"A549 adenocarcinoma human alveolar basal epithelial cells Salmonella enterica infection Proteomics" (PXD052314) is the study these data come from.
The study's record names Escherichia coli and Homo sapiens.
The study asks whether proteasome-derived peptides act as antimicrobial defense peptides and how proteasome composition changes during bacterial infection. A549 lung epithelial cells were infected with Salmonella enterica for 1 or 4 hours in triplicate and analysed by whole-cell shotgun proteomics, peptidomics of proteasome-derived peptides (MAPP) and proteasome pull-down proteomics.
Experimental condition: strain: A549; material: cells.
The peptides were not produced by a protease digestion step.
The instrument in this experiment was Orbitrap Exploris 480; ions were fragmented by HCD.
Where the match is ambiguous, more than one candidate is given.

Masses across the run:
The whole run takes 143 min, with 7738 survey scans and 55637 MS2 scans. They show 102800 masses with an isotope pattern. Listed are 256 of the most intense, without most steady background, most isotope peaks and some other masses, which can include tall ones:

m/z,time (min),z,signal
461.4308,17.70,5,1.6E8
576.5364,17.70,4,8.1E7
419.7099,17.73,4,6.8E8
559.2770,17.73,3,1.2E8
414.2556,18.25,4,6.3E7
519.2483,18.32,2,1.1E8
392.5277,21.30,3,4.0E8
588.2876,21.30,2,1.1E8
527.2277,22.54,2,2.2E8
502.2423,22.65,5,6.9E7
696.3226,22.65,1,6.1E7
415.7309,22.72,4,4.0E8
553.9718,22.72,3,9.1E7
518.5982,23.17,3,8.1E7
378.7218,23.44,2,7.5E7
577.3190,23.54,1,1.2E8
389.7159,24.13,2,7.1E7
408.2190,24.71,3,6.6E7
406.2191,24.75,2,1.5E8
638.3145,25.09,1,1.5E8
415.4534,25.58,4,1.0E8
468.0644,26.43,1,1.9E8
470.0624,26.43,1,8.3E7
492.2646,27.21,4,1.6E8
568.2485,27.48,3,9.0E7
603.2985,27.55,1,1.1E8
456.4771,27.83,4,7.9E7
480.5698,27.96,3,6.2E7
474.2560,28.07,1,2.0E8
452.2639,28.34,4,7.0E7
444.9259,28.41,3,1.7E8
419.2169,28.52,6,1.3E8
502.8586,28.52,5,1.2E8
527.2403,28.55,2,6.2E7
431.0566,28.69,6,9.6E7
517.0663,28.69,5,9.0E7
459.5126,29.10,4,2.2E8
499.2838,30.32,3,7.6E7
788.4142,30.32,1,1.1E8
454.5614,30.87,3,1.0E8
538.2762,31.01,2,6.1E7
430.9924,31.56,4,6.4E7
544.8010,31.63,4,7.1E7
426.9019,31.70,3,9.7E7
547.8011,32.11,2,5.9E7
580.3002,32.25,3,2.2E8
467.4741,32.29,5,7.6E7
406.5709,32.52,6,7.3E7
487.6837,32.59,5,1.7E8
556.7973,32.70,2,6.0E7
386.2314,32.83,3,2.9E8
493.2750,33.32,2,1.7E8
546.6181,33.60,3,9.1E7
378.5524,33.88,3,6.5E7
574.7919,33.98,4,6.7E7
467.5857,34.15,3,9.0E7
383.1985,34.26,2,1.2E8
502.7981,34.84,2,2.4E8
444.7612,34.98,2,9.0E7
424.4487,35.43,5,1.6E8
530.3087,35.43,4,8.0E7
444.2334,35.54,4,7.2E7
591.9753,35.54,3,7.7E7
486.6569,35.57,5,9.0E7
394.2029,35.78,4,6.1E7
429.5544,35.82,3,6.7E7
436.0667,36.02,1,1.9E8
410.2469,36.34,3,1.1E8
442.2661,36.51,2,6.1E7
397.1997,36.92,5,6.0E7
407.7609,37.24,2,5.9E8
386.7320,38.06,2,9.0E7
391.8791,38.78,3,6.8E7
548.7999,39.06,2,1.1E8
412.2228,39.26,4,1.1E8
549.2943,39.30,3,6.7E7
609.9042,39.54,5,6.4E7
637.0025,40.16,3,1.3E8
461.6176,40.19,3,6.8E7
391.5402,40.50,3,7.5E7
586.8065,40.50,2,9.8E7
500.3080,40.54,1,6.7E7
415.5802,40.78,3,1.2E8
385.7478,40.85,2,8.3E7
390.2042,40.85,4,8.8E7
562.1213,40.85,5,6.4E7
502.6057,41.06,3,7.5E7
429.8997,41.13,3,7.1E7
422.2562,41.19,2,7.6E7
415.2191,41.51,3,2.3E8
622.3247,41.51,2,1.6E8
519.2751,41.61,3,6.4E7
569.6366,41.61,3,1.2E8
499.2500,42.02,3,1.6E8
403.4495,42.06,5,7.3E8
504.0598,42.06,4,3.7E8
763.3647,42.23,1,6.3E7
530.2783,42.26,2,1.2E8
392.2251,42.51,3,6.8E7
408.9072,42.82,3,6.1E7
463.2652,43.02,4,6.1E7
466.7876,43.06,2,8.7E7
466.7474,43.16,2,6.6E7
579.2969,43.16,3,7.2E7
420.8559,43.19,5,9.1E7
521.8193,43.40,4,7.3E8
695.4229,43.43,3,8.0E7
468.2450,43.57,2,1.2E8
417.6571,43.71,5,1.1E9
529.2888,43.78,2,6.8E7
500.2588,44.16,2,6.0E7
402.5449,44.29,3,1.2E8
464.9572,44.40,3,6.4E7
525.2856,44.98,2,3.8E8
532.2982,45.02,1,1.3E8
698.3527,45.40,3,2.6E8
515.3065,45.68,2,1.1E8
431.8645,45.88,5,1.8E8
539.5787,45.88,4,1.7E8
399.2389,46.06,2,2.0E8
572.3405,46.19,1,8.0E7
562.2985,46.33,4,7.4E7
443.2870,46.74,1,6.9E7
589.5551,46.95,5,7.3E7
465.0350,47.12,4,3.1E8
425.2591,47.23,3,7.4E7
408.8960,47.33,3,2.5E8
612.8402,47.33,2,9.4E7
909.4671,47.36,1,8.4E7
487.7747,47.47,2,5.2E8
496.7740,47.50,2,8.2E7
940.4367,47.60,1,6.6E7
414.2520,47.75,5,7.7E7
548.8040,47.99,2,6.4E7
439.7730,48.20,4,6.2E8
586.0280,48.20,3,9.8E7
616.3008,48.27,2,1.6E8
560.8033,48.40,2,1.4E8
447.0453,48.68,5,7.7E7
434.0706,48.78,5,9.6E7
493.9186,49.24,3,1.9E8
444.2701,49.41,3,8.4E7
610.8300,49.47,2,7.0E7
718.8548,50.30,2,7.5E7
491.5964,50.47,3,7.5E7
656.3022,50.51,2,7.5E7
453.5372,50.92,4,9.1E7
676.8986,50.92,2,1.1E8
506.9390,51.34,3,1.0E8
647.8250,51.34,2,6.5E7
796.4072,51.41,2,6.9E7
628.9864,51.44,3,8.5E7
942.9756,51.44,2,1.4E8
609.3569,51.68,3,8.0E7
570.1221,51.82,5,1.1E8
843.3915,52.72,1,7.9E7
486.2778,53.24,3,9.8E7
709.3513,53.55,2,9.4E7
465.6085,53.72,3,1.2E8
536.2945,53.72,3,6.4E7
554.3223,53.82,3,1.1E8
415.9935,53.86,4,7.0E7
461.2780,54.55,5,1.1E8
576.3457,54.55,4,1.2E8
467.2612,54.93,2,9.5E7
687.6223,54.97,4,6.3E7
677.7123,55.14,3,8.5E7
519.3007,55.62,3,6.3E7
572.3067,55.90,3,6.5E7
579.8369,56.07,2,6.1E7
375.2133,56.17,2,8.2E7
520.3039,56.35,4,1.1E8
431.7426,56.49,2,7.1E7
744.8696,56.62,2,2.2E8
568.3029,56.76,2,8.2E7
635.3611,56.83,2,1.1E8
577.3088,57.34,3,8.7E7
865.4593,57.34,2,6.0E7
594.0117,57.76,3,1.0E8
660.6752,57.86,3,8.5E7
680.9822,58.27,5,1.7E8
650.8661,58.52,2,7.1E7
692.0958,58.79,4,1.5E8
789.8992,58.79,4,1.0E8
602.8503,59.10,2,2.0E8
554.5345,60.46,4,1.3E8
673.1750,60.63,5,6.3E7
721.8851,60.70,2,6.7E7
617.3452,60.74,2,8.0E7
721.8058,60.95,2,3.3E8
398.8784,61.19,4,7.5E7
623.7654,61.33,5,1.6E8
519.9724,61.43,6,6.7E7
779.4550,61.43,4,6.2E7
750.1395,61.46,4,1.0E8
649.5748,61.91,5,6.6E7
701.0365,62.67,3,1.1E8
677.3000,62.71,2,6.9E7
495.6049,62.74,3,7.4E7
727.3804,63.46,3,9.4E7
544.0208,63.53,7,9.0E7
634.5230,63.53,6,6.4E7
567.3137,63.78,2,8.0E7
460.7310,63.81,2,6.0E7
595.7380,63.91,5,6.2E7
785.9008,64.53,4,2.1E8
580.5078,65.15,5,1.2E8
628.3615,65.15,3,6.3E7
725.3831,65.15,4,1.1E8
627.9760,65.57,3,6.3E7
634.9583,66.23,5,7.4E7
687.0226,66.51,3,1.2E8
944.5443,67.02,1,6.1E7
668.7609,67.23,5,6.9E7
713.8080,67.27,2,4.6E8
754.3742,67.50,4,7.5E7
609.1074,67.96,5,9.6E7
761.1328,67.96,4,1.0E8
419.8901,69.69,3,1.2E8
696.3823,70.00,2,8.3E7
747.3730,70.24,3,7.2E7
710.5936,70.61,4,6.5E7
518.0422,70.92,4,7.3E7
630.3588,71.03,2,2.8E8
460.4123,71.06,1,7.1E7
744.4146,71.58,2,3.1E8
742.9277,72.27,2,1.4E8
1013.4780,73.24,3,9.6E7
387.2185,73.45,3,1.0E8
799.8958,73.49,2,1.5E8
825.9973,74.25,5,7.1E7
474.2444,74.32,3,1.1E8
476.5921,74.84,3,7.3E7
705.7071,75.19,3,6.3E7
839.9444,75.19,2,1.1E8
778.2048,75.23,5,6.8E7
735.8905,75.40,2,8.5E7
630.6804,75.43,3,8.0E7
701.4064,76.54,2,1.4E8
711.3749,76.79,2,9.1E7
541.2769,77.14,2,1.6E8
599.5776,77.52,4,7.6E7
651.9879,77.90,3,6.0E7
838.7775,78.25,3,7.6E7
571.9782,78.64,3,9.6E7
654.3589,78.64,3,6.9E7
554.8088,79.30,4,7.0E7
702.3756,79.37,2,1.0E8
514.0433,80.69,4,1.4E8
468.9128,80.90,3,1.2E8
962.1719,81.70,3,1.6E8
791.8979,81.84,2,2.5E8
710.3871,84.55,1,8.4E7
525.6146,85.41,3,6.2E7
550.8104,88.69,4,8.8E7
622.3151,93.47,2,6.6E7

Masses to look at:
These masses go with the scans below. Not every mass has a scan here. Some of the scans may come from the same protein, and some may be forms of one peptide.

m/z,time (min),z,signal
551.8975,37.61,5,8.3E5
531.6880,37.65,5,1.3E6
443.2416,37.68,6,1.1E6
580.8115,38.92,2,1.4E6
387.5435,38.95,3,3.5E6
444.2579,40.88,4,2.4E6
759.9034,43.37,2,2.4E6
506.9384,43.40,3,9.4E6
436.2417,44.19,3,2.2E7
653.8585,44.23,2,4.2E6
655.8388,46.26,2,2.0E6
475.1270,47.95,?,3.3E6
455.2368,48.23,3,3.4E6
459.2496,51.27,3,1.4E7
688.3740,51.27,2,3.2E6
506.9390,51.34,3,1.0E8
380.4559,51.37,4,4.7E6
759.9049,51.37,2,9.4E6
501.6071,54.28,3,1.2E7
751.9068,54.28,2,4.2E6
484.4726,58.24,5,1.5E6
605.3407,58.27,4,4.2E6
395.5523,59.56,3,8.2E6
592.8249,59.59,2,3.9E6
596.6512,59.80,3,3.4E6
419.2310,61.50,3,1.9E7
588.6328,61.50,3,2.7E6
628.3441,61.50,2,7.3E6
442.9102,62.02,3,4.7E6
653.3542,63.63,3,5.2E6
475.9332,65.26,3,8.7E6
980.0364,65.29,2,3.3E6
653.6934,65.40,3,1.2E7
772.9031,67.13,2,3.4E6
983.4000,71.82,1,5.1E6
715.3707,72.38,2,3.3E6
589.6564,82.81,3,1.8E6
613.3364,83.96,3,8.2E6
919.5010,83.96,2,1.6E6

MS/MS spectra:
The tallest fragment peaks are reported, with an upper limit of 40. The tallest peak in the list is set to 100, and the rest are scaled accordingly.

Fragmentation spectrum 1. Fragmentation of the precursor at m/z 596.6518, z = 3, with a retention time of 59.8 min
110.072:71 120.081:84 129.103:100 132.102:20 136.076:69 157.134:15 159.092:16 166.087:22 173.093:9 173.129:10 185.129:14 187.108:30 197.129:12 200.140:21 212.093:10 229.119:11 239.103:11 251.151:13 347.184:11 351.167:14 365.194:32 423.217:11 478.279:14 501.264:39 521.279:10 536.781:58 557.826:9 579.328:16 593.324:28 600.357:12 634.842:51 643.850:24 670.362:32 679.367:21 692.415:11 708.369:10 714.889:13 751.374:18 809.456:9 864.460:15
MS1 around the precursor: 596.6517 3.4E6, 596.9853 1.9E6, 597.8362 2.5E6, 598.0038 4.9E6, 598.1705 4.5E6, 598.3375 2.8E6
Top candidate: NLHLTGDIHAITAANNL (0.99)
Protein: C-1-tetrahydrofolate synthase, cytoplasmic (MTHFD1, P11586) (or a close relative)
Ion assignments: 110.072 -> imm. H | 536.781 -> b10^2+ | 634.842 -> b12-H2O^2+ | 501.264 -> b9^2+ | 365.194 -> b3 | 670.362 -> b13-H2O^2+ | 593.324 -> b11^2+ | 643.850 -> b12^2+ | 200.140 -> a2 | 679.367 -> b13^2+ | 132.102 -> y1 | 751.374 -> b7 | 579.328 -> b5 | 864.460 -> b8 | 157.134 -> internal-AI-CO | 478.279 -> b4 | 185.129 -> internal-AI | 251.151 -> internal-LH | 714.889 -> b14^2+ | 347.184 -> b3-H2O | 229.119 -> y2-NH3 | 173.093 -> internal-TA

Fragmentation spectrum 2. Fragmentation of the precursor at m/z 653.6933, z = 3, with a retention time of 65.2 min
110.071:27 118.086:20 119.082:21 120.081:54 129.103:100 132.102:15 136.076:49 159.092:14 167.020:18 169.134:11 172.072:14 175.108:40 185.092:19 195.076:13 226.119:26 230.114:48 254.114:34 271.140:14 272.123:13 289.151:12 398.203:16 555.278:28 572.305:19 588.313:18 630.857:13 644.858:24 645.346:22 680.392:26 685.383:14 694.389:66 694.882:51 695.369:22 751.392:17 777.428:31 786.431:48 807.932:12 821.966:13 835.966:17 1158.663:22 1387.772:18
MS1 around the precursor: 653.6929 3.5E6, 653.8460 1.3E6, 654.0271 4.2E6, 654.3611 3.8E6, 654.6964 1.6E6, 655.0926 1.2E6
Top candidate: TQTDKALFNRLVPSVNGV (0.90)
Protein: C-1-tetrahydrofolate synthase, cytoplasmic (MTHFD1, P11586)
Ion assignments: 694.389 -> b12^2+ | 120.081 -> imm. F | 230.114 -> b2 | 786.431 -> b14^2+ | 175.108 -> y2 | 777.428 -> b14-H2O^2+ | 555.278 -> y6-NH3 | 644.858 -> b11^2+ | 118.086 -> y1 | 572.305 -> y6 | 185.092 -> internal-PS | 588.313 -> b10^2+ | 1387.772 -> b12 | 835.966 -> b15^2+ | 398.203 -> internal-PSVN | 685.383 -> b12-H2O^2+ | 271.140 -> y3-H2O | 172.072 -> internal-NG | 272.123 -> y3-NH3 | 289.151 -> y3

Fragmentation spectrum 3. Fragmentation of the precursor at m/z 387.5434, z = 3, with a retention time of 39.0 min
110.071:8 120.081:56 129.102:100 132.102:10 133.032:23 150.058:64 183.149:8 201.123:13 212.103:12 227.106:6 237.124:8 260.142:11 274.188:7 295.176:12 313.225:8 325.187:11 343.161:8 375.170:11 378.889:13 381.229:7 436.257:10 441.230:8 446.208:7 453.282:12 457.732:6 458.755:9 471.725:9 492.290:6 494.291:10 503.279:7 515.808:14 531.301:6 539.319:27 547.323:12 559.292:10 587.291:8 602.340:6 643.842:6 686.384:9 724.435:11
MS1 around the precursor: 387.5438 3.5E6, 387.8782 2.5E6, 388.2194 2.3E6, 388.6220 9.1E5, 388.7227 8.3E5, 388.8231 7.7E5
Top candidate: MKDAIKPNLM (0.90)
Protein: C-1-tetrahydrofolate synthase, cytoplasmic (MTHFD1, P11586) (or a close relative)
Ion assignments: 150.058 -> y1 | 260.142 -> b2 | 375.170 -> b3 | 559.292 -> b5 | 441.230 -> b8-NH3^2+ | 446.208 -> b4

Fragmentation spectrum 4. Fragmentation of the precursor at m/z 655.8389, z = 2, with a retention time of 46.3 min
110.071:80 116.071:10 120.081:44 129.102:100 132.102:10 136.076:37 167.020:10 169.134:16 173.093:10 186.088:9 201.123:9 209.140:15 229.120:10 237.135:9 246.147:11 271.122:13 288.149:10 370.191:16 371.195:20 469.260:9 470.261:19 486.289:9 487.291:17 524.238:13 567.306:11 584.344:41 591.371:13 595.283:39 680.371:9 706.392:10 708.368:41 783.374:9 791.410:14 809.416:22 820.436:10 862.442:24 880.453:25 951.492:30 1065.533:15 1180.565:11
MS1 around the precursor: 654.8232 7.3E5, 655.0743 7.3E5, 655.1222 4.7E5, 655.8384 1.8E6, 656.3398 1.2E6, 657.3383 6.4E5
Top candidate: TGDIHAITAANNL (0.99)
Protein: C-1-tetrahydrofolate synthase, cytoplasmic (MTHFD1, P11586) (or a close relative)
Ion assignments: 110.071 -> imm. H | 708.368 -> b7 | 595.283 -> b6 | 951.492 -> b10 | 880.453 -> b9 | 862.442 -> b9-H2O | 809.416 -> b8 | 1065.533 -> b11 | 791.410 -> b8-H2O | 246.147 -> y2 | 229.120 -> y2-NH3 | 173.093 -> internal-TA | 132.102 -> y1 | 186.088 -> internal-AN | 680.371 -> a7

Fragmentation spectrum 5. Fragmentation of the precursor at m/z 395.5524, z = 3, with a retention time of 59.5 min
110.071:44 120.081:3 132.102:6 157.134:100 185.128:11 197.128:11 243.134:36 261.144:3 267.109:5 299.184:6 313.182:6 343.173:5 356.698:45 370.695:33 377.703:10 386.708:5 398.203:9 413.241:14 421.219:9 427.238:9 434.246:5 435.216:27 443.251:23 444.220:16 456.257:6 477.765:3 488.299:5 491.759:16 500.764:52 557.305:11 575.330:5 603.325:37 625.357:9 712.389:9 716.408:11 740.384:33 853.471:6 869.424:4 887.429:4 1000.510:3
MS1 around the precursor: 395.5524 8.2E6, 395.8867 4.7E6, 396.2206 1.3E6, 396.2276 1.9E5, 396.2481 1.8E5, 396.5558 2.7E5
Top candidate: AIDARIFHEL (0.99)
Protein: C-1-tetrahydrofolate synthase, cytoplasmic (MTHFD1, P11586)
Ion assignments: 157.134 -> a2 | 500.764 -> y8^2+ | 110.071 -> imm. H | 243.134 -> y2-H2O | 443.251 -> y7^2+ | 491.759 -> y8-H2O^2+ | 557.305 -> y9^2+ | 185.128 -> b2 | 398.203 -> y3 | 456.257 -> internal-IDAR | 132.102 -> y1 | 488.299 -> internal-ARIF | 343.173 -> internal-DAR | 267.109 -> internal-HE | 434.246 -> y7-H2O^2+ | 1000.510 -> y8 | 261.144 -> y2 | 120.081 -> imm. F

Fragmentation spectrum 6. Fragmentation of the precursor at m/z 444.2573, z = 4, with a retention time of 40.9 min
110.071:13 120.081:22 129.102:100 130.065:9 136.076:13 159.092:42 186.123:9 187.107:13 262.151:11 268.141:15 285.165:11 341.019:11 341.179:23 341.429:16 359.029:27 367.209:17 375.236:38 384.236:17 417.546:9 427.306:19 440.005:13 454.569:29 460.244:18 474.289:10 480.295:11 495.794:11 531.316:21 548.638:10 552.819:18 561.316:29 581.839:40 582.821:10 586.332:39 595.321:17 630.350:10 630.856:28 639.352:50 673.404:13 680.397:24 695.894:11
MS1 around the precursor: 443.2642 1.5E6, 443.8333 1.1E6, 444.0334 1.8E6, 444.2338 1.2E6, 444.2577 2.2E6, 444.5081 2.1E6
Top candidate: QRVLDTNDRFLRKI (0.90)
Protein: C-1-tetrahydrofolate synthase, cytoplasmic (MTHFD1, P11586) (or a close relative)
Ion assignments: 639.352 -> y10^2+ | 581.839 -> y9^2+ | 120.081 -> imm. F | 531.316 -> y8^2+ | 384.236 -> b3 | 367.209 -> b3-NH3 | 595.321 -> b5-NH3 | 268.141 -> b2-NH3 | 440.005 -> prec-NH3^4+ | 285.165 -> b2 | 695.894 -> y11^2+ | 480.295 -> b4-NH3 | 474.289 -> y7^2+ | 630.350 -> y10-H2O^2+

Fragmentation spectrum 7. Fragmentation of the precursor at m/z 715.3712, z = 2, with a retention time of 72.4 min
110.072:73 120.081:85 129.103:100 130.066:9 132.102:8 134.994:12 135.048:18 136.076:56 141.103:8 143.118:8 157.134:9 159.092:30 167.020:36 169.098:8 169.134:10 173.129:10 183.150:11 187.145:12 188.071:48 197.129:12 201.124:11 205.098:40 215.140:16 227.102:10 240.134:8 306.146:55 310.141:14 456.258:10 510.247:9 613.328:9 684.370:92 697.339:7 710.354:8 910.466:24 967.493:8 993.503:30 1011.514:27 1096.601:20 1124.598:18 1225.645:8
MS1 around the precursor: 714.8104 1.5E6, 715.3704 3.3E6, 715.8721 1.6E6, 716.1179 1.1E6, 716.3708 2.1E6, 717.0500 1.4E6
Top candidate: ARLDIDPETITW (0.98)
Protein: C-1-tetrahydrofolate synthase, cytoplasmic (MTHFD1, P11586)
Ion assignments: 684.370 -> b6 | 306.146 -> y2 | 205.098 -> y1 | 159.092 -> imm. W | 993.503 -> b9-H2O | 1011.514 -> b9 | 910.466 -> b8 | 1096.601 -> a10 | 1124.598 -> b10 | 456.258 -> b4 | 613.328 -> b11^2+ | 1225.645 -> b11

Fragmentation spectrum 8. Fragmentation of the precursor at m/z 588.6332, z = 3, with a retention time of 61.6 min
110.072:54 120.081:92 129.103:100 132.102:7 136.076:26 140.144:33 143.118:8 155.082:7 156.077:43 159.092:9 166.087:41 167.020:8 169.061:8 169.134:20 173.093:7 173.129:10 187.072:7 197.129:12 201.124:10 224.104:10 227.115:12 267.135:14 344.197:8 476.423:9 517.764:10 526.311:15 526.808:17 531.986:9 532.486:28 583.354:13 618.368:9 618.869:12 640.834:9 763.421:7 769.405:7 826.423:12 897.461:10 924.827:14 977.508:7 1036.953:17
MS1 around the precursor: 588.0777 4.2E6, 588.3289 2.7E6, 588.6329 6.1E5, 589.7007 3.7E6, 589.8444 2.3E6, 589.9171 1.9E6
Top candidate: EGTPVFVHAGPFANIAH (0.99)
Protein: C-1-tetrahydrofolate synthase, cytoplasmic (MTHFD1, P11586) (or a close relative)
Ion assignments: 120.081 -> imm. F | 110.072 -> imm. H | 156.077 -> y1 | 227.115 -> y2 | 826.423 -> y8 | 897.461 -> y9 | 517.764 -> y10^2+ | 640.834 -> y12^2+ | 169.061 -> b2-H2O | 344.197 -> internal-PVF | 769.405 -> y7 | 187.072 -> b2

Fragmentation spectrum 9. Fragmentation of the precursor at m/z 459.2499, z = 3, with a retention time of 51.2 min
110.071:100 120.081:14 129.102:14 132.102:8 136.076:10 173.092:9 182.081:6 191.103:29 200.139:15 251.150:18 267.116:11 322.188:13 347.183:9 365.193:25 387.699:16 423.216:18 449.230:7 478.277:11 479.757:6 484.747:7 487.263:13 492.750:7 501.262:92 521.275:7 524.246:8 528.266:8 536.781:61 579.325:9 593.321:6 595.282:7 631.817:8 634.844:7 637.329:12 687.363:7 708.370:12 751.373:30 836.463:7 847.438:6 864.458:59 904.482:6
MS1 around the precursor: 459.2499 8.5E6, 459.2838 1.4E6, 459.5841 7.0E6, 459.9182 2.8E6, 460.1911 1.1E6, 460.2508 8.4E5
Compared with scan 1, the neutral mass is about 412.21 Da lighter. Recurring here: scan 1's b3, b4, b5, b7, b8, b9^2+, b10^2+ and b11^2+.
Top candidate: NLHLTGDIHAITA (0.99)
Protein: C-1-tetrahydrofolate synthase, cytoplasmic (MTHFD1, P11586) (or a close relative)
Ion assignments: 110.071 -> imm. H | 501.262 -> b9^2+ | 536.781 -> b10^2+ | 864.458 -> b8 | 751.373 -> b7 | 191.103 -> y2 | 365.193 -> b3 | 251.150 -> internal-LH | 200.139 -> a2 | 322.188 -> internal-IHA | 478.277 -> b4 | 347.183 -> b3-H2O | 579.325 -> b5 | 173.092 -> y2-H2O | 528.266 -> b10-NH3^2+ | 836.463 -> a8 | 634.844 -> b12-H2O^2+ | 492.750 -> b9-NH3^2+ | 847.438 -> b8-NH3 | 593.321 -> b11^2+

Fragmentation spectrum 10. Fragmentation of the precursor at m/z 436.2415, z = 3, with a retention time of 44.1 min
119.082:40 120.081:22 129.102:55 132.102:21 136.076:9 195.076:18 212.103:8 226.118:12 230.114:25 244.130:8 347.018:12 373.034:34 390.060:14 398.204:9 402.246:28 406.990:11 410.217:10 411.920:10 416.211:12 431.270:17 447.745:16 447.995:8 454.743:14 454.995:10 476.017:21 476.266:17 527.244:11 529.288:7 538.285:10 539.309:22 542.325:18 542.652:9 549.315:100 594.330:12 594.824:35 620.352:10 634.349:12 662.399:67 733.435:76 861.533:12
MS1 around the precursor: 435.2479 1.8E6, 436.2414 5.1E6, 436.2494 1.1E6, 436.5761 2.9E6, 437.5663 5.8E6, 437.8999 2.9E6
Top candidate: TQTDKALFNRL (0.99)
Protein: C-1-tetrahydrofolate synthase, cytoplasmic (MTHFD1, P11586)
Ion assignments: 549.315 -> y4 | 733.435 -> y6 | 662.399 -> y5 | 594.824 -> y10-NH3^2+ | 402.246 -> y3 | 230.114 -> b2 | 120.081 -> imm. F | 539.309 -> y9^2+ | 132.102 -> y1 | 431.270 -> y7^2+ | 861.533 -> y7 | 416.211 -> internal-TDKA | 594.330 -> y10-H2O^2+ | 244.130 -> internal-DK | 212.103 -> b2-H2O

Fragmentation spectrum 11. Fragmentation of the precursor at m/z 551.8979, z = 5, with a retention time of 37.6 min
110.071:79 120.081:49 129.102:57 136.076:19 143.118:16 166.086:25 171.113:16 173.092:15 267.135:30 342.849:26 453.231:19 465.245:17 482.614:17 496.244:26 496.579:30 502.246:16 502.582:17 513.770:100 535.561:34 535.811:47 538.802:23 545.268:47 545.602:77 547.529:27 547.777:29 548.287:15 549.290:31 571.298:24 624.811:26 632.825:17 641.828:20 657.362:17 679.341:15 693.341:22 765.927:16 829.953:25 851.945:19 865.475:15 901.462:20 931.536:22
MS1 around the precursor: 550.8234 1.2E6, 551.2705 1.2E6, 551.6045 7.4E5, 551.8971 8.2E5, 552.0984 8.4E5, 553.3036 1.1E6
Top candidate: DTNDRFLRKITIGQAPTEKGHTRT (0.90)
Protein: C-1-tetrahydrofolate synthase, cytoplasmic (MTHFD1, P11586)
Ion assignments: 513.770 -> y9^2+ | 110.071 -> imm. H | 120.081 -> imm. F | 549.290 -> y10^2+ | 342.849 -> y9^3+ | 829.953 -> b14^2+ | 571.298 -> y5 | 641.828 -> y12^2+ | 465.245 -> y8^2+ | 632.825 -> y12-H2O^2+ | 765.927 -> b13^2+ | 865.475 -> b15^2+

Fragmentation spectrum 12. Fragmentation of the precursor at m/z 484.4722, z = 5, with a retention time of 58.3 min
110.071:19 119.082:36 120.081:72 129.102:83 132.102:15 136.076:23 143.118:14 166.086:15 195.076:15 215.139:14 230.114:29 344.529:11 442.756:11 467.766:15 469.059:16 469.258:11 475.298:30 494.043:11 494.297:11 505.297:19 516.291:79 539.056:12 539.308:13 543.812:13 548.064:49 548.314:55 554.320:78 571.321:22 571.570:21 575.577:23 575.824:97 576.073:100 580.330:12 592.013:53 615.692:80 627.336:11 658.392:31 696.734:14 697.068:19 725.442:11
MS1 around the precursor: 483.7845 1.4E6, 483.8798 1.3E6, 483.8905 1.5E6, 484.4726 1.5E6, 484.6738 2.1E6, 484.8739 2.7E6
Top candidate: TQTDKALFNRLVPSVNGVRRF (0.95)
Protein: C-1-tetrahydrofolate synthase, cytoplasmic (MTHFD1, P11586)
Ion assignments: 615.692 -> y16^3+ | 516.291 -> y9^2+ | 554.320 -> y14^3+ | 120.081 -> imm. F | 592.013 -> y15^3+ | 658.392 -> y17^3+ | 230.114 -> b2 | 697.068 -> y18^3+ 13C | 505.297 -> y13^3+ | 166.086 -> y1 | 467.766 -> y8^2+ | 696.734 -> y18^3+ | 344.529 -> y9^3+

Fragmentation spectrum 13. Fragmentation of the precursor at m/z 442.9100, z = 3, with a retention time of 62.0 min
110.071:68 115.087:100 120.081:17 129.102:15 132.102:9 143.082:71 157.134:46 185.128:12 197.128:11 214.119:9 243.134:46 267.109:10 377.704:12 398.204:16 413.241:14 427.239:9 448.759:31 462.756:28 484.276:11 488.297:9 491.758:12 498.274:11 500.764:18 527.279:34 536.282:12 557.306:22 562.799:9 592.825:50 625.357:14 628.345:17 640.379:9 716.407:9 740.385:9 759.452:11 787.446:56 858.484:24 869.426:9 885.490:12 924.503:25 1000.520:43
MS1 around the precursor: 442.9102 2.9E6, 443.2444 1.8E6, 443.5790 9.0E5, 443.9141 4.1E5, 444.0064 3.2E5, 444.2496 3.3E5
Relative to scan 5, this peptide measures about 142.07 Da heavier. Shared peaks include scan 5's y1, y3, y8, y8^2+ and y9^2+.
Top candidate: AAAIDARIFHEL (0.99)
Protein: C-1-tetrahydrofolate synthase, cytoplasmic (MTHFD1, P11586)
Ion assignments: 115.087 -> a2 | 143.082 -> b2 | 110.071 -> imm. H | 592.825 -> y10^2+ | 157.134 -> internal-AI-CO | 243.134 -> y2-H2O | 1000.520 -> y8 | 557.306 -> y9^2+ | 500.764 -> y8^2+ | 120.081 -> imm. F | 628.345 -> y11^2+ | 398.204 -> y3 | 885.490 -> y7 | 185.128 -> internal-AI | 491.758 -> y8-H2O^2+ | 267.109 -> internal-HE | 214.119 -> b3 | 132.102 -> y1 | 488.297 -> internal-ARIF

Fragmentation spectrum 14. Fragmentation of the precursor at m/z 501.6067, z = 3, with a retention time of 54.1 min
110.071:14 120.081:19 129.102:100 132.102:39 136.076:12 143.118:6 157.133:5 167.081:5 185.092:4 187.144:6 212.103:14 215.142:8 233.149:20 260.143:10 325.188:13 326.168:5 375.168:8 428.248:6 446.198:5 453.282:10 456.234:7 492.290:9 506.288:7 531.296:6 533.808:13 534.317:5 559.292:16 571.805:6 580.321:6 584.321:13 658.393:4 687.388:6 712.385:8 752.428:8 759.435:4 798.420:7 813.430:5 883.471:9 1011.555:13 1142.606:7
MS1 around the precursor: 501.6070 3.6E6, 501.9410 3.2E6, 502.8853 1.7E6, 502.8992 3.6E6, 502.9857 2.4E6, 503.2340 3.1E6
Relative to scan 3, this peptide measures about 342.19 Da heavier. Recurring here: scan 3's b2, b3 and b5.
Top candidate: MKDAIKPNLMQTL (0.98)
Protein: C-1-tetrahydrofolate synthase, cytoplasmic (MTHFD1, P11586) (or a close relative)
Ion assignments: 132.102 -> y1 | 233.149 -> y2 | 559.292 -> b5 | 1011.555 -> b9 | 325.188 -> internal-PNL | 453.282 -> internal-IKPN | 260.143 -> b2 | 215.142 -> y2-H2O | 375.168 -> b3 | 506.288 -> b9^2+ | 798.420 -> y7-H2O | 1142.606 -> b10 | 571.805 -> b10^2+ | 531.296 -> a5 | 428.248 -> internal-KDAI | 687.388 -> b6

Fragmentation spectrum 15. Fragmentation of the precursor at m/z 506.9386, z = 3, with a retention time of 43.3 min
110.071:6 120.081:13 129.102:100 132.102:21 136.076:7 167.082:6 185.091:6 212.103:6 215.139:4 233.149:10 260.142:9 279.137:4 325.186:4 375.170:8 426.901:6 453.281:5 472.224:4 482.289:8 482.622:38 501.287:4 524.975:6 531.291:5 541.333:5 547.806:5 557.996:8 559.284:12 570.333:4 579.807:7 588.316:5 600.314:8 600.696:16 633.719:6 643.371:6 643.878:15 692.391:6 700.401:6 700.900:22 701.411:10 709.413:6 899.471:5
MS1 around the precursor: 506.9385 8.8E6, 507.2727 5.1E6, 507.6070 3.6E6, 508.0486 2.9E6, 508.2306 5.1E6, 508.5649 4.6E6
Against scan 14, this peptide measures about 16.00 Da heavier. Recurring here: scan 14's b2, b3, y1 and y2. Shifted by that mass, divided by the ion's charge: scan 14's b10^2+ to 579.807.
Top candidate: MKDAIKPNLM[Oxidation]QTL (0.99)
Protein: C-1-tetrahydrofolate synthase, cytoplasmic (MTHFD1, P11586) (or a close relative)
Ion assignments: 132.102 -> y1 | 233.149 -> y2 | 260.142 -> b2 | 375.170 -> b3 | 579.807 -> b10^2+ | 215.139 -> y2-H2O

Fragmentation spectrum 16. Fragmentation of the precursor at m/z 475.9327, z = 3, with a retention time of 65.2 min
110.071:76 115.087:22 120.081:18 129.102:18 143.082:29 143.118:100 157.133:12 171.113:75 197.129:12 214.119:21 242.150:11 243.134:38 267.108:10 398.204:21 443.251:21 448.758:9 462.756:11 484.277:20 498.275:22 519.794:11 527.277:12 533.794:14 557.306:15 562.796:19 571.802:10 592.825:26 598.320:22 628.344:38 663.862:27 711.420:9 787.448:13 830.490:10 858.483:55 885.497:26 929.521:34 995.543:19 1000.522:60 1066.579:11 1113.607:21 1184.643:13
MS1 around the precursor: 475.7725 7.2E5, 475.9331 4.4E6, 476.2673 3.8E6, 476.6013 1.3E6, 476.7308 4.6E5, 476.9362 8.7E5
Against scan 13, the neutral mass is about 99.07 Da heavier. Shared peaks include that scan's y3, y7, y8, y9^2+, y10^2+ and y11^2+. Moved by the same mass: that scan's b2 to 242.150 (b3 here).
Top candidate: VAAAIDARIFHEL (0.99)
Protein: C-1-tetrahydrofolate synthase, cytoplasmic (MTHFD1, P11586)
Ion assignments: 143.118 -> a2 | 110.071 -> imm. H | 171.113 -> b2 | 1000.522 -> y8 | 243.134 -> y2-H2O | 628.344 -> y11^2+ | 143.082 -> internal-AA | 663.862 -> y12^2+ | 885.497 -> y7 | 592.825 -> y10^2+ | 115.087 -> internal-AA-CO | 214.119 -> internal-AAA | 398.204 -> y3 | 443.251 -> y7^2+ | 1113.607 -> y9 | 120.081 -> imm. F | 557.306 -> y9^2+ | 1184.643 -> y10 | 242.150 -> b3 | 267.108 -> internal-HE

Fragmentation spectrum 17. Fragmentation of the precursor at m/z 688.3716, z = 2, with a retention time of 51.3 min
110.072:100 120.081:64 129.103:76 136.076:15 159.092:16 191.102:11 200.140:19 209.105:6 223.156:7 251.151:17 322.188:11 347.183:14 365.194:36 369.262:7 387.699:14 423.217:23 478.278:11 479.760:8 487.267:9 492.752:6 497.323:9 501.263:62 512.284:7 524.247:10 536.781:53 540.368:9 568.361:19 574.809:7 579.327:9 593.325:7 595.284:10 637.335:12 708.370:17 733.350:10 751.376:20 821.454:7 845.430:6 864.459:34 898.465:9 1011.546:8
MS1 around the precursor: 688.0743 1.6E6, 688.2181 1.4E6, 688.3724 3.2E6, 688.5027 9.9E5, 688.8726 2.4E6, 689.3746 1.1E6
The same neutral mass as scan 9, at another charge and at about the same time. Shared peaks include that scan's b4, b5, b7, b8, b9^2+, b10^2+, b11^2+ and y2.
Top candidate: NLHLTGDIHAITA (0.99)
Protein: C-1-tetrahydrofolate synthase, cytoplasmic (MTHFD1, P11586) (or a close relative)
Ion assignments: 110.072 -> imm. H | 501.263 -> b9^2+ | 536.781 -> b10^2+ | 365.194 -> b3 | 864.459 -> b8 | 751.376 -> b7 | 200.140 -> a2 | 251.151 -> internal-LH | 347.183 -> b3-H2O | 191.102 -> y2 | 322.188 -> internal-IHA | 478.278 -> b4 | 579.327 -> b5 | 898.465 -> y9 | 1011.546 -> y10 | 223.156 -> internal-LH-CO | 593.325 -> b11^2+ | 574.809 -> y11^2+ | 512.284 -> y5 | 209.105 -> internal-HA | 492.752 -> b9-NH3^2+

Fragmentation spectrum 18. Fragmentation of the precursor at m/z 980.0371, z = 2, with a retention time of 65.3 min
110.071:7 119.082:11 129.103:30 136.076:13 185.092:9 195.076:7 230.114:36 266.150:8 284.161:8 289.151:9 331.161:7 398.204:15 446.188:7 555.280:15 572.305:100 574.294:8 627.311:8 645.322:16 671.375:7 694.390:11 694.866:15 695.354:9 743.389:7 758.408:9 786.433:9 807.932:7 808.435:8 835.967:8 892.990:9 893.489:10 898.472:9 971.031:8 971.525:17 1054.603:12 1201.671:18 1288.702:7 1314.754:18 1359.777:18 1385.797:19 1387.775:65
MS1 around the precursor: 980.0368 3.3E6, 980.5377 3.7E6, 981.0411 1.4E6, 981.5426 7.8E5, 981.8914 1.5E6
Same neutral mass as scan 2, in a different charge state and at about the same time. The peaks in common include scan 2's b2, b12, b12^2+, b14^2+, b15^2+, y3 and y6.
Top candidate: TQTDKALFNRLVPSVNGV (0.99)
Protein: C-1-tetrahydrofolate synthase, cytoplasmic (MTHFD1, P11586)
Ion assignments: 572.305 -> y6 | 1387.775 -> b12 | 230.114 -> b2 | 1385.797 -> y13 | 1314.754 -> y12 | 1201.671 -> y11 | 1359.777 -> a12 | 971.525 -> prec-NH3^2+ | 645.322 -> b6 | 555.280 -> y6-NH3 | 398.204 -> internal-PSVN | 1054.603 -> y10 | 694.390 -> b12^2+ | 893.489 -> b16^2+ 13C | 758.408 -> b7 | 786.433 -> b14^2+ | 289.151 -> y3 | 892.990 -> b16^2+ | 185.092 -> internal-PS | 266.150 -> internal-VPS-H2O | 284.161 -> internal-VPS | 971.031 -> prec-H2O^2+ | 835.967 -> b15^2+ | 627.311 -> b6-H2O | 671.375 -> y7 | 446.188 -> b4 | 331.161 -> b3 | 1288.702 -> b11

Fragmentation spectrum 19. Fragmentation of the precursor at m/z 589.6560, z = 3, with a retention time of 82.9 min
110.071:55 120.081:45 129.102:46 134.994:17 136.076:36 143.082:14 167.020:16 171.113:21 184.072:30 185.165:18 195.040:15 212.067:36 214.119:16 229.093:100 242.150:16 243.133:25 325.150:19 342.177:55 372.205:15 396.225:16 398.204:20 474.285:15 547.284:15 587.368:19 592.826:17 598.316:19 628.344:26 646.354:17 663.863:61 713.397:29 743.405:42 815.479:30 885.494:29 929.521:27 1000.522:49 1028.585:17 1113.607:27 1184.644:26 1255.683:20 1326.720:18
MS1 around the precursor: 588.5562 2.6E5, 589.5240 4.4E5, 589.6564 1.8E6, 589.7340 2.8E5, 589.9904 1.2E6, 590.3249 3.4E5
Compared with scan 16, the neutral mass is about 341.17 Da heavier. Recurring here: that scan's y3, y7, y8, y9, y10, y10^2+, y11^2+ and y12^2+.
Top candidate: NNLVAAAIDARIFHEL (0.99)
Protein: C-1-tetrahydrofolate synthase, cytoplasmic (MTHFD1, P11586)
Ion assignments: 229.093 -> b2 | 663.863 -> y12^2+ | 342.177 -> b3 | 110.071 -> imm. H | 1000.522 -> y8 | 120.081 -> imm. F | 212.067 -> b2-NH3 | 713.397 -> y13^2+ | 885.494 -> y7 | 1113.607 -> y9 | 1184.644 -> y10 | 628.344 -> y11^2+ | 243.133 -> y2-H2O | 171.113 -> internal-VA | 398.204 -> y3 | 1255.683 -> y11 | 325.150 -> b3-NH3 | 1326.720 -> y12 | 592.826 -> y10^2+ | 214.119 -> internal-AAA | 242.150 -> internal-VAA | 143.082 -> internal-AA

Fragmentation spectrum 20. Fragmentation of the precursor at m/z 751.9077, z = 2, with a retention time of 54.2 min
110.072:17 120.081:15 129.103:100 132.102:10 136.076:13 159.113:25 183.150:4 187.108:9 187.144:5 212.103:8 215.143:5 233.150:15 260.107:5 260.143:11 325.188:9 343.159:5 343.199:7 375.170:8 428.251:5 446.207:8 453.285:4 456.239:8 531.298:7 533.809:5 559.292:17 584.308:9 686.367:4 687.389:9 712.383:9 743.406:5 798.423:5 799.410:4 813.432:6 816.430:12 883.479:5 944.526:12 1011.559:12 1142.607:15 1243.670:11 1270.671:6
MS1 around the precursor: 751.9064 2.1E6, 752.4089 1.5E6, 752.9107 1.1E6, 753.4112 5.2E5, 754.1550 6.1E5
Same neutral mass as scan 14, at another charge and at about the same time. The peaks in common include scan 14's b2, b3, b5, b6, b9, b10, y1 and y2.
Top candidate: MKDAIKPNLMQTL (0.99)
Protein: C-1-tetrahydrofolate synthase, cytoplasmic (MTHFD1, P11586) (or a close relative)
Ion assignments: 559.292 -> b5 | 233.150 -> y2 | 1142.607 -> b10 | 944.526 -> y8 | 816.430 -> y7 | 1011.559 -> b9 | 260.143 -> b2 | 1243.670 -> y11 | 132.102 -> y1 | 325.188 -> internal-PNL | 687.389 -> b6 | 375.170 -> b3 | 446.207 -> b4 | 343.199 -> y3-H2O | 531.298 -> a5 | 1270.671 -> b11 | 428.251 -> internal-KDAI | 798.423 -> y7-H2O | 215.143 -> y2-H2O | 686.367 -> b12^2+ | 799.410 -> y7-NH3 | 453.285 -> internal-IKPN

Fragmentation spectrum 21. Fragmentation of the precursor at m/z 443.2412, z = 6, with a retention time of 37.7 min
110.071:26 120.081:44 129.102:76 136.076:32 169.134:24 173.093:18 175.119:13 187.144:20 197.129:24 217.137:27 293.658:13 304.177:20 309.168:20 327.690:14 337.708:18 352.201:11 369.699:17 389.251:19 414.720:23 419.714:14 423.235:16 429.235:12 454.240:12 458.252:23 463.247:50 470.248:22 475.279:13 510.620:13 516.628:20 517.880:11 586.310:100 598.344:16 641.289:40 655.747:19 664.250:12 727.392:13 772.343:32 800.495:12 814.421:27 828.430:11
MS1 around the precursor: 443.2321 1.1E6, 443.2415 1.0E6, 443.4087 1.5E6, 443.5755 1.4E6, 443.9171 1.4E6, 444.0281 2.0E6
Relative to scan 11, the neutral mass is about 101.05 Da lighter. Moved by the same mass, divided by the ion's charge: scan 11's y5 to 470.248 (y4 here), y8^2+ to 414.720 (y7^2+ here), y9^2+ to 463.247 (y8^2+ here), y9^3+ to 309.168 (y8^3+ here).
Top candidate: DTNDRFLRKITIGQAPTEKGHTR (0.90)
Protein: C-1-tetrahydrofolate synthase, cytoplasmic (MTHFD1, P11586)
Ion assignments: 463.247 -> y8^2+ | 120.081 -> imm. F | 110.071 -> imm. H | 414.720 -> y7^2+ | 470.248 -> y4 | 309.168 -> y8^3+ | 598.344 -> y5 | 727.392 -> y6 | 175.119 -> y1 | 454.240 -> y8-H2O^2+ | 828.430 -> y7

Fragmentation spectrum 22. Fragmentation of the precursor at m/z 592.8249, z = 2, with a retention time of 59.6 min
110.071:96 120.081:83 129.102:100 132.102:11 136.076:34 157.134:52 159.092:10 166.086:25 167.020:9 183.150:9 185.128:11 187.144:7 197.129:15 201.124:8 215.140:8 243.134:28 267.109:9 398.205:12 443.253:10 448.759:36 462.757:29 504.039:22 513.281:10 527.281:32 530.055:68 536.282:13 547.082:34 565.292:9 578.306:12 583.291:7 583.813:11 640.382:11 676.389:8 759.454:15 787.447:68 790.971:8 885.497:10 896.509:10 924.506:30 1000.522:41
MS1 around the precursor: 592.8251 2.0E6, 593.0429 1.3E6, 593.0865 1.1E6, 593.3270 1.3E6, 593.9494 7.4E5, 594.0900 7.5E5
The same neutral mass as scan 5, at another charge and at about the same time. The peaks in common include that scan's b2, y1, y3, y7^2+ and y8.
Top candidate: AIDARIFHEL (0.99)
Protein: C-1-tetrahydrofolate synthase, cytoplasmic (MTHFD1, P11586)
Ion assignments: 110.071 -> imm. H | 120.081 -> imm. F | 787.447 -> b7 | 157.134 -> a2 | 1000.522 -> y8 | 527.281 -> b9^2+ | 924.506 -> b8 | 462.757 -> b8^2+ | 243.134 -> y2-H2O | 759.454 -> a7 | 398.205 -> y3 | 185.128 -> b2 | 640.382 -> b6 | 132.102 -> y1 | 885.497 -> y7 | 896.509 -> a8 | 443.253 -> y7^2+ | 267.109 -> internal-HE

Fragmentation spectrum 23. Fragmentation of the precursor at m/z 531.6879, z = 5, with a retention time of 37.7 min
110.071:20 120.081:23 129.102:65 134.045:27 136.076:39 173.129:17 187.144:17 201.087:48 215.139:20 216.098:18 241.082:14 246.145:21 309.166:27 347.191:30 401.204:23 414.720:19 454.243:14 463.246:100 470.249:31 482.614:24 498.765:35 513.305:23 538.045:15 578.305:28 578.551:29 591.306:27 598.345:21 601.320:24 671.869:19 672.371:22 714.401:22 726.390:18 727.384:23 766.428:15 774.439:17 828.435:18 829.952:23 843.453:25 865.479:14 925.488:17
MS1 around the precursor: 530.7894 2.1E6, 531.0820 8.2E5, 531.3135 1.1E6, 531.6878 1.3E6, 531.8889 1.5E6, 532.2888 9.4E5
Same neutral mass as scan 21, in a different charge state and at about the same time. Recurring here: scan 21's y4, y5, y6, y7, y7^2+, y8^2+ and y8^3+.
Top candidate: DTNDRFLRKITIGQAPTEKGHTR (0.90)
Protein: C-1-tetrahydrofolate synthase, cytoplasmic (MTHFD1, P11586)
Ion assignments: 463.246 -> y8^2+ | 498.765 -> y9^2+ | 470.249 -> y4 | 591.306 -> y11^2+ | 309.166 -> y8^3+ | 829.952 -> b14^2+ | 727.384 -> y6 | 120.081 -> imm. F | 672.371 -> b11-H2O^2+ 13C | 598.345 -> y5 | 110.071 -> imm. H | 215.139 -> internal-IT | 414.720 -> y7^2+ | 671.869 -> b11-H2O^2+ | 828.435 -> y7 | 216.098 -> internal-TN | 187.144 -> internal-IT-CO | 925.488 -> y8 | 865.479 -> b15^2+

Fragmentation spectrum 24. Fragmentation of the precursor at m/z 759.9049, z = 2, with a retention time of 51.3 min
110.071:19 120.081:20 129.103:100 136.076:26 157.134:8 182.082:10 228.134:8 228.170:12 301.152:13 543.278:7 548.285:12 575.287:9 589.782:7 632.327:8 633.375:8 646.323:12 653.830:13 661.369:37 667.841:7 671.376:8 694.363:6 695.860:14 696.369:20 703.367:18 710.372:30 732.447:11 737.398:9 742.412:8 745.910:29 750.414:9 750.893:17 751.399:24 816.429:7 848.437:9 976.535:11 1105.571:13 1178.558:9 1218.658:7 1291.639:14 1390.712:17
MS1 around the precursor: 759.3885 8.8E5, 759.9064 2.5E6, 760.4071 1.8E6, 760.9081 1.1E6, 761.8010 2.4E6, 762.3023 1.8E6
Compared with scan 20, the neutral mass is about 15.99 Da heavier. The peaks in common include scan 20's y7. Moved by the same mass, divided by the ion's charge: scan 20's b5 to 575.287, b6 to 703.367, b12^2+ to 694.363.
Top candidate: M[Oxidation]KDAIKPNLMQTL (0.90)
Protein: C-1-tetrahydrofolate synthase, cytoplasmic (MTHFD1, P11586) (or a close relative)
Ion assignments: 751.399 -> prec-NH3^2+ | 703.367 -> b6 | 750.893 -> prec-H2O^2+ | 575.287 -> b5 | 816.429 -> y7 | 694.363 -> b12^2+

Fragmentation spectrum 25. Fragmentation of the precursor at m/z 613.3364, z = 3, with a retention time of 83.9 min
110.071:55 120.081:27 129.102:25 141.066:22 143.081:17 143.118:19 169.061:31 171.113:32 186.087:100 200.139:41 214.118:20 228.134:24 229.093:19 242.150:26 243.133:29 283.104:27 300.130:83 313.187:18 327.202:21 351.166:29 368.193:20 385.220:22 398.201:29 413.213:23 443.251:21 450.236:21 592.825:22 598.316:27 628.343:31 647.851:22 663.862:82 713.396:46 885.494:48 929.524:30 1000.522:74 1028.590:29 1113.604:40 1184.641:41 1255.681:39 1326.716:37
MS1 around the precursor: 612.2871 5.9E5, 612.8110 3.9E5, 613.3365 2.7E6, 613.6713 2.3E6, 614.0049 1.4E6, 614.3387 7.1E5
Compared with scan 19, the neutral mass is about 71.04 Da heavier. Recurring here: scan 19's y9, y10, y10^2+, y11, y11^2+, y12, y12^2+ and y13^2+. Shifted by that mass: scan 19's b2 to 300.130 (b3 here), b3 to 413.213 (b4 here).
Top candidate: ANNLVAAAIDARIFHEL (0.99)
Protein: C-1-tetrahydrofolate synthase, cytoplasmic (MTHFD1, P11586)
Ion assignments: 186.087 -> b2 | 300.130 -> b3 | 663.862 -> y12^2+ | 1000.522 -> y8 | 110.071 -> imm. H | 885.494 -> y7 | 713.396 -> y13^2+ | 1184.641 -> y10 | 200.139 -> internal-NL-CO | 1113.604 -> y9 | 1255.681 -> y11 | 1326.716 -> y12 | 171.113 -> internal-VA | 169.061 -> b2-NH3 | 628.343 -> y11^2+ | 243.133 -> y2-H2O | 398.201 -> y3 | 283.104 -> b3-NH3 | 120.081 -> imm. F | 242.150 -> internal-VAA | 228.134 -> internal-NL | 413.213 -> b4 | 385.220 -> a4 | 592.825 -> y10^2+ | 327.202 -> internal-NLV | 443.251 -> y7^2+ | 214.118 -> internal-AAA | 229.093 -> internal-NN | 143.118 -> internal-VA-CO | 313.187 -> internal-VAAA | 143.081 -> internal-AA

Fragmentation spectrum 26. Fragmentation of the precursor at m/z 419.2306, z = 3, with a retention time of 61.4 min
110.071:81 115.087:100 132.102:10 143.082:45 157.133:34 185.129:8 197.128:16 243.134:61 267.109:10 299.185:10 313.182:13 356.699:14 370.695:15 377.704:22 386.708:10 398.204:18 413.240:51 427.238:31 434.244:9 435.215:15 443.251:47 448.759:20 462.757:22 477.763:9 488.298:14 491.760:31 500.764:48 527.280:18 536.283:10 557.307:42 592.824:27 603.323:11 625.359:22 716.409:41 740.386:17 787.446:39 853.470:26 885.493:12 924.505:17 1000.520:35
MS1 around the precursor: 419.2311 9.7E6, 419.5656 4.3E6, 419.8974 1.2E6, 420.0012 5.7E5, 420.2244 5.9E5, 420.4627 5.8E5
Compared with scan 5, the neutral mass is about 71.03 Da heavier. The peaks in common include that scan's y1, y3, y7^2+, y8, y8^2+ and y9^2+.
Top candidate: AAIDARIFHEL (0.99)
Protein: C-1-tetrahydrofolate synthase, cytoplasmic (MTHFD1, P11586)
Ion assignments: 115.087 -> a2 | 110.071 -> imm. H | 243.134 -> y2-H2O | 500.764 -> y8^2+ | 443.251 -> y7^2+ | 143.082 -> b2 | 557.307 -> y9^2+ | 1000.520 -> y8 | 157.133 -> internal-AI-CO | 491.760 -> y8-H2O^2+ | 592.824 -> y10^2+ | 398.204 -> y3 | 488.298 -> internal-ARIF | 885.493 -> y7 | 267.109 -> internal-HE | 132.102 -> y1 | 434.244 -> y7-H2O^2+ | 185.129 -> internal-AI

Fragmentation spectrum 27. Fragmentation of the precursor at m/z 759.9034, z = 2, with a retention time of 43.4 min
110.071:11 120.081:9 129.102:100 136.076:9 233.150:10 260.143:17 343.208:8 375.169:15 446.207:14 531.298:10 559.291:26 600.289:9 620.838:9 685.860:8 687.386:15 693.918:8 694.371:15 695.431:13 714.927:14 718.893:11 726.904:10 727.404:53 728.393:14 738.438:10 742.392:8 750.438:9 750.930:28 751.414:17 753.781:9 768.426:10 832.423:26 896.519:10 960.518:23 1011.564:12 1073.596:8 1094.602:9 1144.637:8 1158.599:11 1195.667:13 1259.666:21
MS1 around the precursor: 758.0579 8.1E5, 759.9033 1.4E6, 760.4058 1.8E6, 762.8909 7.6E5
The same neutral mass as scan 15, in a different charge state and at about the same time. Recurring here: scan 15's b2, b3 and y2.
Top candidate: MKDAIKPNLM[Oxidation]QTL (0.99)
Protein: C-1-tetrahydrofolate synthase, cytoplasmic (MTHFD1, P11586) (or a close relative)
Ion assignments: 559.291 -> b5 | 832.423 -> y7 | 960.518 -> y8 | 1259.666 -> y11 | 260.143 -> b2 | 375.169 -> b3 | 687.386 -> b6 | 446.207 -> b4 | 1195.667 -> y11-CH4SO | 1011.564 -> b9 | 1158.599 -> b10 | 768.426 -> y7-CH4SO | 896.519 -> y8-CH4SO | 233.150 -> y2 | 531.298 -> a5 | 1094.602 -> b10-CH4SO | 1073.596 -> y9 | 1144.637 -> y10

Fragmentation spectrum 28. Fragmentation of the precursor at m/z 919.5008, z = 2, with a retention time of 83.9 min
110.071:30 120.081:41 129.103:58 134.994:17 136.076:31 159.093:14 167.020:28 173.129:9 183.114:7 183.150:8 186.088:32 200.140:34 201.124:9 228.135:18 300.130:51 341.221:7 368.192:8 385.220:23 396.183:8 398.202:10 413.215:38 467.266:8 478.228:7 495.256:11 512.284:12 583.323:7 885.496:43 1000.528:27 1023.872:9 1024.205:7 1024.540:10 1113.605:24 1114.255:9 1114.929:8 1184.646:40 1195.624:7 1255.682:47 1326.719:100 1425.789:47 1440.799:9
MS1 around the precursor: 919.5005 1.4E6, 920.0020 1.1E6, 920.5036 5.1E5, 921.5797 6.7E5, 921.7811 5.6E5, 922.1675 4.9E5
Same neutral mass as scan 25, at another charge and at about the same time. Shared peaks include scan 25's b4, y3, y7, y8, y9, y10, y11 and y12.
Top candidate: ANNLVAAAIDARIFHEL (0.99)
Protein: C-1-tetrahydrofolate synthase, cytoplasmic (MTHFD1, P11586)
Ion assignments: 1326.719 -> y12 | 300.130 -> b3 | 1255.682 -> y11 | 1425.789 -> y13 | 885.496 -> y7 | 120.081 -> imm. F | 1184.646 -> y10 | 413.215 -> b4 | 200.140 -> internal-NL-CO | 186.088 -> b2 | 110.071 -> imm. H | 1000.528 -> y8 | 1113.605 -> y9 | 385.220 -> a4 | 228.135 -> internal-NL | 512.284 -> b5 | 495.256 -> b5-NH3 | 398.202 -> y3 | 1024.540 -> b11 | 1440.799 -> b14 | 583.323 -> b6

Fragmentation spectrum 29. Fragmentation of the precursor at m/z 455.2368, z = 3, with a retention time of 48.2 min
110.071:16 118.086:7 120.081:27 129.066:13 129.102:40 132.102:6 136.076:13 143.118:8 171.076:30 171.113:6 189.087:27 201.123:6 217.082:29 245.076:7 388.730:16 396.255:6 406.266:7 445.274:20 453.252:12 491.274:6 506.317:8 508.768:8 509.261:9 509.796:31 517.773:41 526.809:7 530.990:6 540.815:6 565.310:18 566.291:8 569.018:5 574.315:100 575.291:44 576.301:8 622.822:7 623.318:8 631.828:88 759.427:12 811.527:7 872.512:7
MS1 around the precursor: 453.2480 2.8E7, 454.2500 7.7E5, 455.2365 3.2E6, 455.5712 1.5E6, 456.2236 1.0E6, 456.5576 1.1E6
Top candidate: TDEEINRFARL (0.99)
Protein: C-1-tetrahydrofolate synthase, cytoplasmic (MTHFD1, P11586)
Ion assignments: 574.315 -> y9^2+ | 631.828 -> y10^2+ | 509.796 -> y8^2+ | 217.082 -> b2 | 189.087 -> a2 | 120.081 -> imm. F | 445.274 -> y7^2+ | 565.310 -> y9-H2O^2+ | 388.730 -> y6^2+ | 759.427 -> y6-NH3 | 623.318 -> y10-NH3^2+ | 622.822 -> y10-H2O^2+ | 872.512 -> y7-NH3 | 245.076 -> internal-DE | 132.102 -> y1

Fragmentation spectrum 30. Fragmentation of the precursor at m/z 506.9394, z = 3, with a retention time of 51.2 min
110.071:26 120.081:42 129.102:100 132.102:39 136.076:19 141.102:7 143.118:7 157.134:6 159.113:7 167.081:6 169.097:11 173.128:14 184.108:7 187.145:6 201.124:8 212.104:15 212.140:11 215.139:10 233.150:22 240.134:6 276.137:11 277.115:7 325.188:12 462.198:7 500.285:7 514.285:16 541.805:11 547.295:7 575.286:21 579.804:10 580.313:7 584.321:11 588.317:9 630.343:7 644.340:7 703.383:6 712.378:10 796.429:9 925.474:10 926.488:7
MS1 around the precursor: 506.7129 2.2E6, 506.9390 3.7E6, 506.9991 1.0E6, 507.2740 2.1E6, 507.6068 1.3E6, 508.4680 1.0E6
Same precursor as scan 15, but 8 min later. A modification may sit on another residue here, which would move the fragments between the two sites. Shared peaks include that scan's b10^2+, y1 and y2.
Top candidate: M[Oxidation]KDAIKPNLMQTL (0.99)
Protein: C-1-tetrahydrofolate synthase, cytoplasmic (MTHFD1, P11586) (or a close relative)
Ion assignments: 132.102 -> y1 | 233.150 -> y2 | 575.286 -> b5 | 514.285 -> b9^2+ | 325.188 -> internal-PNL | 212.140 -> b2-CH4SO | 276.137 -> b2 | 579.804 -> b10^2+ | 215.139 -> y2-H2O | 547.295 -> a5 | 462.198 -> b4 | 703.383 -> b6

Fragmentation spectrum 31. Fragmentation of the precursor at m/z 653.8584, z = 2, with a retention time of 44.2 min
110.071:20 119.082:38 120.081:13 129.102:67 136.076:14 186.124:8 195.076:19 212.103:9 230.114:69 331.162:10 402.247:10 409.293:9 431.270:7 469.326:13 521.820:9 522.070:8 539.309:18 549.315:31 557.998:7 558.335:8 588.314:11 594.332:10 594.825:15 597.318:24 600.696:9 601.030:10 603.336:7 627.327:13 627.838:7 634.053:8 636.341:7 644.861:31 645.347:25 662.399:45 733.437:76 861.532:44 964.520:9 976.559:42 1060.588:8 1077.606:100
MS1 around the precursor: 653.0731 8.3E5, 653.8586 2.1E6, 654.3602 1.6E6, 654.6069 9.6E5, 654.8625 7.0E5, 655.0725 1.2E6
The same neutral mass as scan 10, in a different charge state and at about the same time. The peaks in common include scan 10's b2, y3, y4, y5, y6, y7, y7^2+ and y9^2+.
Top candidate: TQTDKALFNRL (0.99)
Protein: C-1-tetrahydrofolate synthase, cytoplasmic (MTHFD1, P11586)
Ion assignments: 1077.606 -> y9 | 733.437 -> y6 | 230.114 -> b2 | 662.399 -> y5 | 861.532 -> y7 | 976.559 -> y8 | 549.315 -> y4 | 644.861 -> prec-H2O^2+ | 645.347 -> prec-NH3^2+ | 539.309 -> y9^2+ | 594.825 -> y10-NH3^2+ | 120.081 -> imm. F | 588.314 -> b10^2+ | 331.162 -> b3 | 594.332 -> y10-H2O^2+ | 402.247 -> y3 | 212.103 -> b2-H2O | 1060.588 -> y9-NH3 | 603.336 -> y10^2+ | 431.270 -> y7^2+

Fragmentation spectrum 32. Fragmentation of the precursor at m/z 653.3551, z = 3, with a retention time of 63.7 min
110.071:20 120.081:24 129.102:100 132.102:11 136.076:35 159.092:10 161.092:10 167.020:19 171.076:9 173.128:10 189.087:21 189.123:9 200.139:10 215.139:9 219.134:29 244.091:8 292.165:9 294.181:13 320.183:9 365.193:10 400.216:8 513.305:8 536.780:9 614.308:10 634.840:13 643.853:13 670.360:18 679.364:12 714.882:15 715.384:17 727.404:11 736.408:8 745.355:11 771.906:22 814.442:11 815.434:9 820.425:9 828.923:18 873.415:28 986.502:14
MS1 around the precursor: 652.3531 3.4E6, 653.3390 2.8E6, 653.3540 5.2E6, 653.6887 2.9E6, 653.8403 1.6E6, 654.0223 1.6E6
Against scan 1, this peptide measures about 170.11 Da heavier. The peaks in common include scan 1's b3, b10^2+, b12^2+, b13^2+ and b14^2+.
Top candidate: NLHLTGDIHAITAANNLVA (0.90)
Protein: C-1-tetrahydrofolate synthase, cytoplasmic (MTHFD1, P11586)
Ion assignments: 771.906 -> b15^2+ | 110.071 -> imm. H | 670.360 -> b13-H2O^2+ | 828.923 -> b16^2+ | 715.384 -> b14^2+ 13C | 714.882 -> b14^2+ | 634.840 -> b12-H2O^2+ | 643.853 -> b12^2+ | 679.364 -> b13^2+ | 365.193 -> b3 | 200.139 -> a2 | 189.123 -> y2 | 820.425 -> b16-NH3^2+ | 536.780 -> b10^2+

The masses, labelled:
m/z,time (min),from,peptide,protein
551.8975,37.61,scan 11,DTNDRFLRKITIGQAPTEKGHTRT,MTHFD1
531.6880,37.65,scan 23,DTNDRFLRKITIGQAPTEKGHTR,MTHFD1
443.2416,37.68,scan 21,DTNDRFLRKITIGQAPTEKGHTR,MTHFD1
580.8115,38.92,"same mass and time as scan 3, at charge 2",MKDAIKPNLM,MTHFD1 (or a close relative)
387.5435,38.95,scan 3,MKDAIKPNLM,MTHFD1 (or a close relative)
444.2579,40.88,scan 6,QRVLDTNDRFLRKI,MTHFD1 (or a close relative)
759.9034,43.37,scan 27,MKDAIKPNLM[Oxidation]QTL,MTHFD1 (or a close relative)
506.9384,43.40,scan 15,MKDAIKPNLM[Oxidation]QTL,MTHFD1 (or a close relative)
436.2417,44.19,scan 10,TQTDKALFNRL,MTHFD1
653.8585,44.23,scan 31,TQTDKALFNRL,MTHFD1
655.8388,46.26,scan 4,TGDIHAITAANNL,MTHFD1 (or a close relative)
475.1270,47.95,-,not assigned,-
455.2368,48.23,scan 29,TDEEINRFARL,MTHFD1
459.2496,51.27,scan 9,NLHLTGDIHAITA,MTHFD1 (or a close relative)
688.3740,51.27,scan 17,NLHLTGDIHAITA,MTHFD1 (or a close relative)
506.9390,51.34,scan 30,M[Oxidation]KDAIKPNLMQTL,MTHFD1 (or a close relative)
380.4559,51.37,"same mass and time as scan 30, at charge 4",M[Oxidation]KDAIKPNLMQTL,MTHFD1 (or a close relative)
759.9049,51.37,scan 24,M[Oxidation]KDAIKPNLMQTL,MTHFD1 (or a close relative)
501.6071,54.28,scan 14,MKDAIKPNLMQTL,MTHFD1 (or a close relative)
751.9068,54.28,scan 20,MKDAIKPNLMQTL,MTHFD1 (or a close relative)
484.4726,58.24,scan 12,TQTDKALFNRLVPSVNGVRRF,MTHFD1
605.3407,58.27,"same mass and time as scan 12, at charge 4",TQTDKALFNRLVPSVNGVRRF,MTHFD1
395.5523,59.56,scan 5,AIDARIFHEL,MTHFD1
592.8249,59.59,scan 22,AIDARIFHEL,MTHFD1
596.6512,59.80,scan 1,NLHLTGDIHAITAANNL,MTHFD1 (or a close relative)
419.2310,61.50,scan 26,AAIDARIFHEL,MTHFD1
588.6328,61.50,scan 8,EGTPVFVHAGPFANIAH,MTHFD1 (or a close relative)
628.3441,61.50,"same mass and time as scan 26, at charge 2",AAIDARIFHEL,MTHFD1
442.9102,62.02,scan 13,AAAIDARIFHEL,MTHFD1
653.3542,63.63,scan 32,NLHLTGDIHAITAANNLVA,MTHFD1
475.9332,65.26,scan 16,VAAAIDARIFHEL,MTHFD1
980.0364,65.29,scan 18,TQTDKALFNRLVPSVNGV,MTHFD1
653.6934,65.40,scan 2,TQTDKALFNRLVPSVNGV,MTHFD1
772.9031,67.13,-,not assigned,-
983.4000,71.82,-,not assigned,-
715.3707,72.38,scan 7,ARLDIDPETITW,MTHFD1
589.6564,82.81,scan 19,NNLVAAAIDARIFHEL,MTHFD1
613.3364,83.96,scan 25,ANNLVAAAIDARIFHEL,MTHFD1
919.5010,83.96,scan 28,ANNLVAAAIDARIFHEL,MTHFD1

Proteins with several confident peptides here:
- Scans 1, 2, 3, 4, 5, 6, 7, 8, 9, 10, 11, 12, 13, 14, 15, 16, 17, 18, 19, 20, 21, 22, 23, 24, 25, 26, 27, 28, 29, 30, 31 and 32: 21 peptides of C-1-tetrahydrofolate synthase, cytoplasmic (MTHFD1, P11586). These scans cover residues 439-489, 511-558 and 615-644 of its 935 residues. 7 of the peptides could also come from a close relative.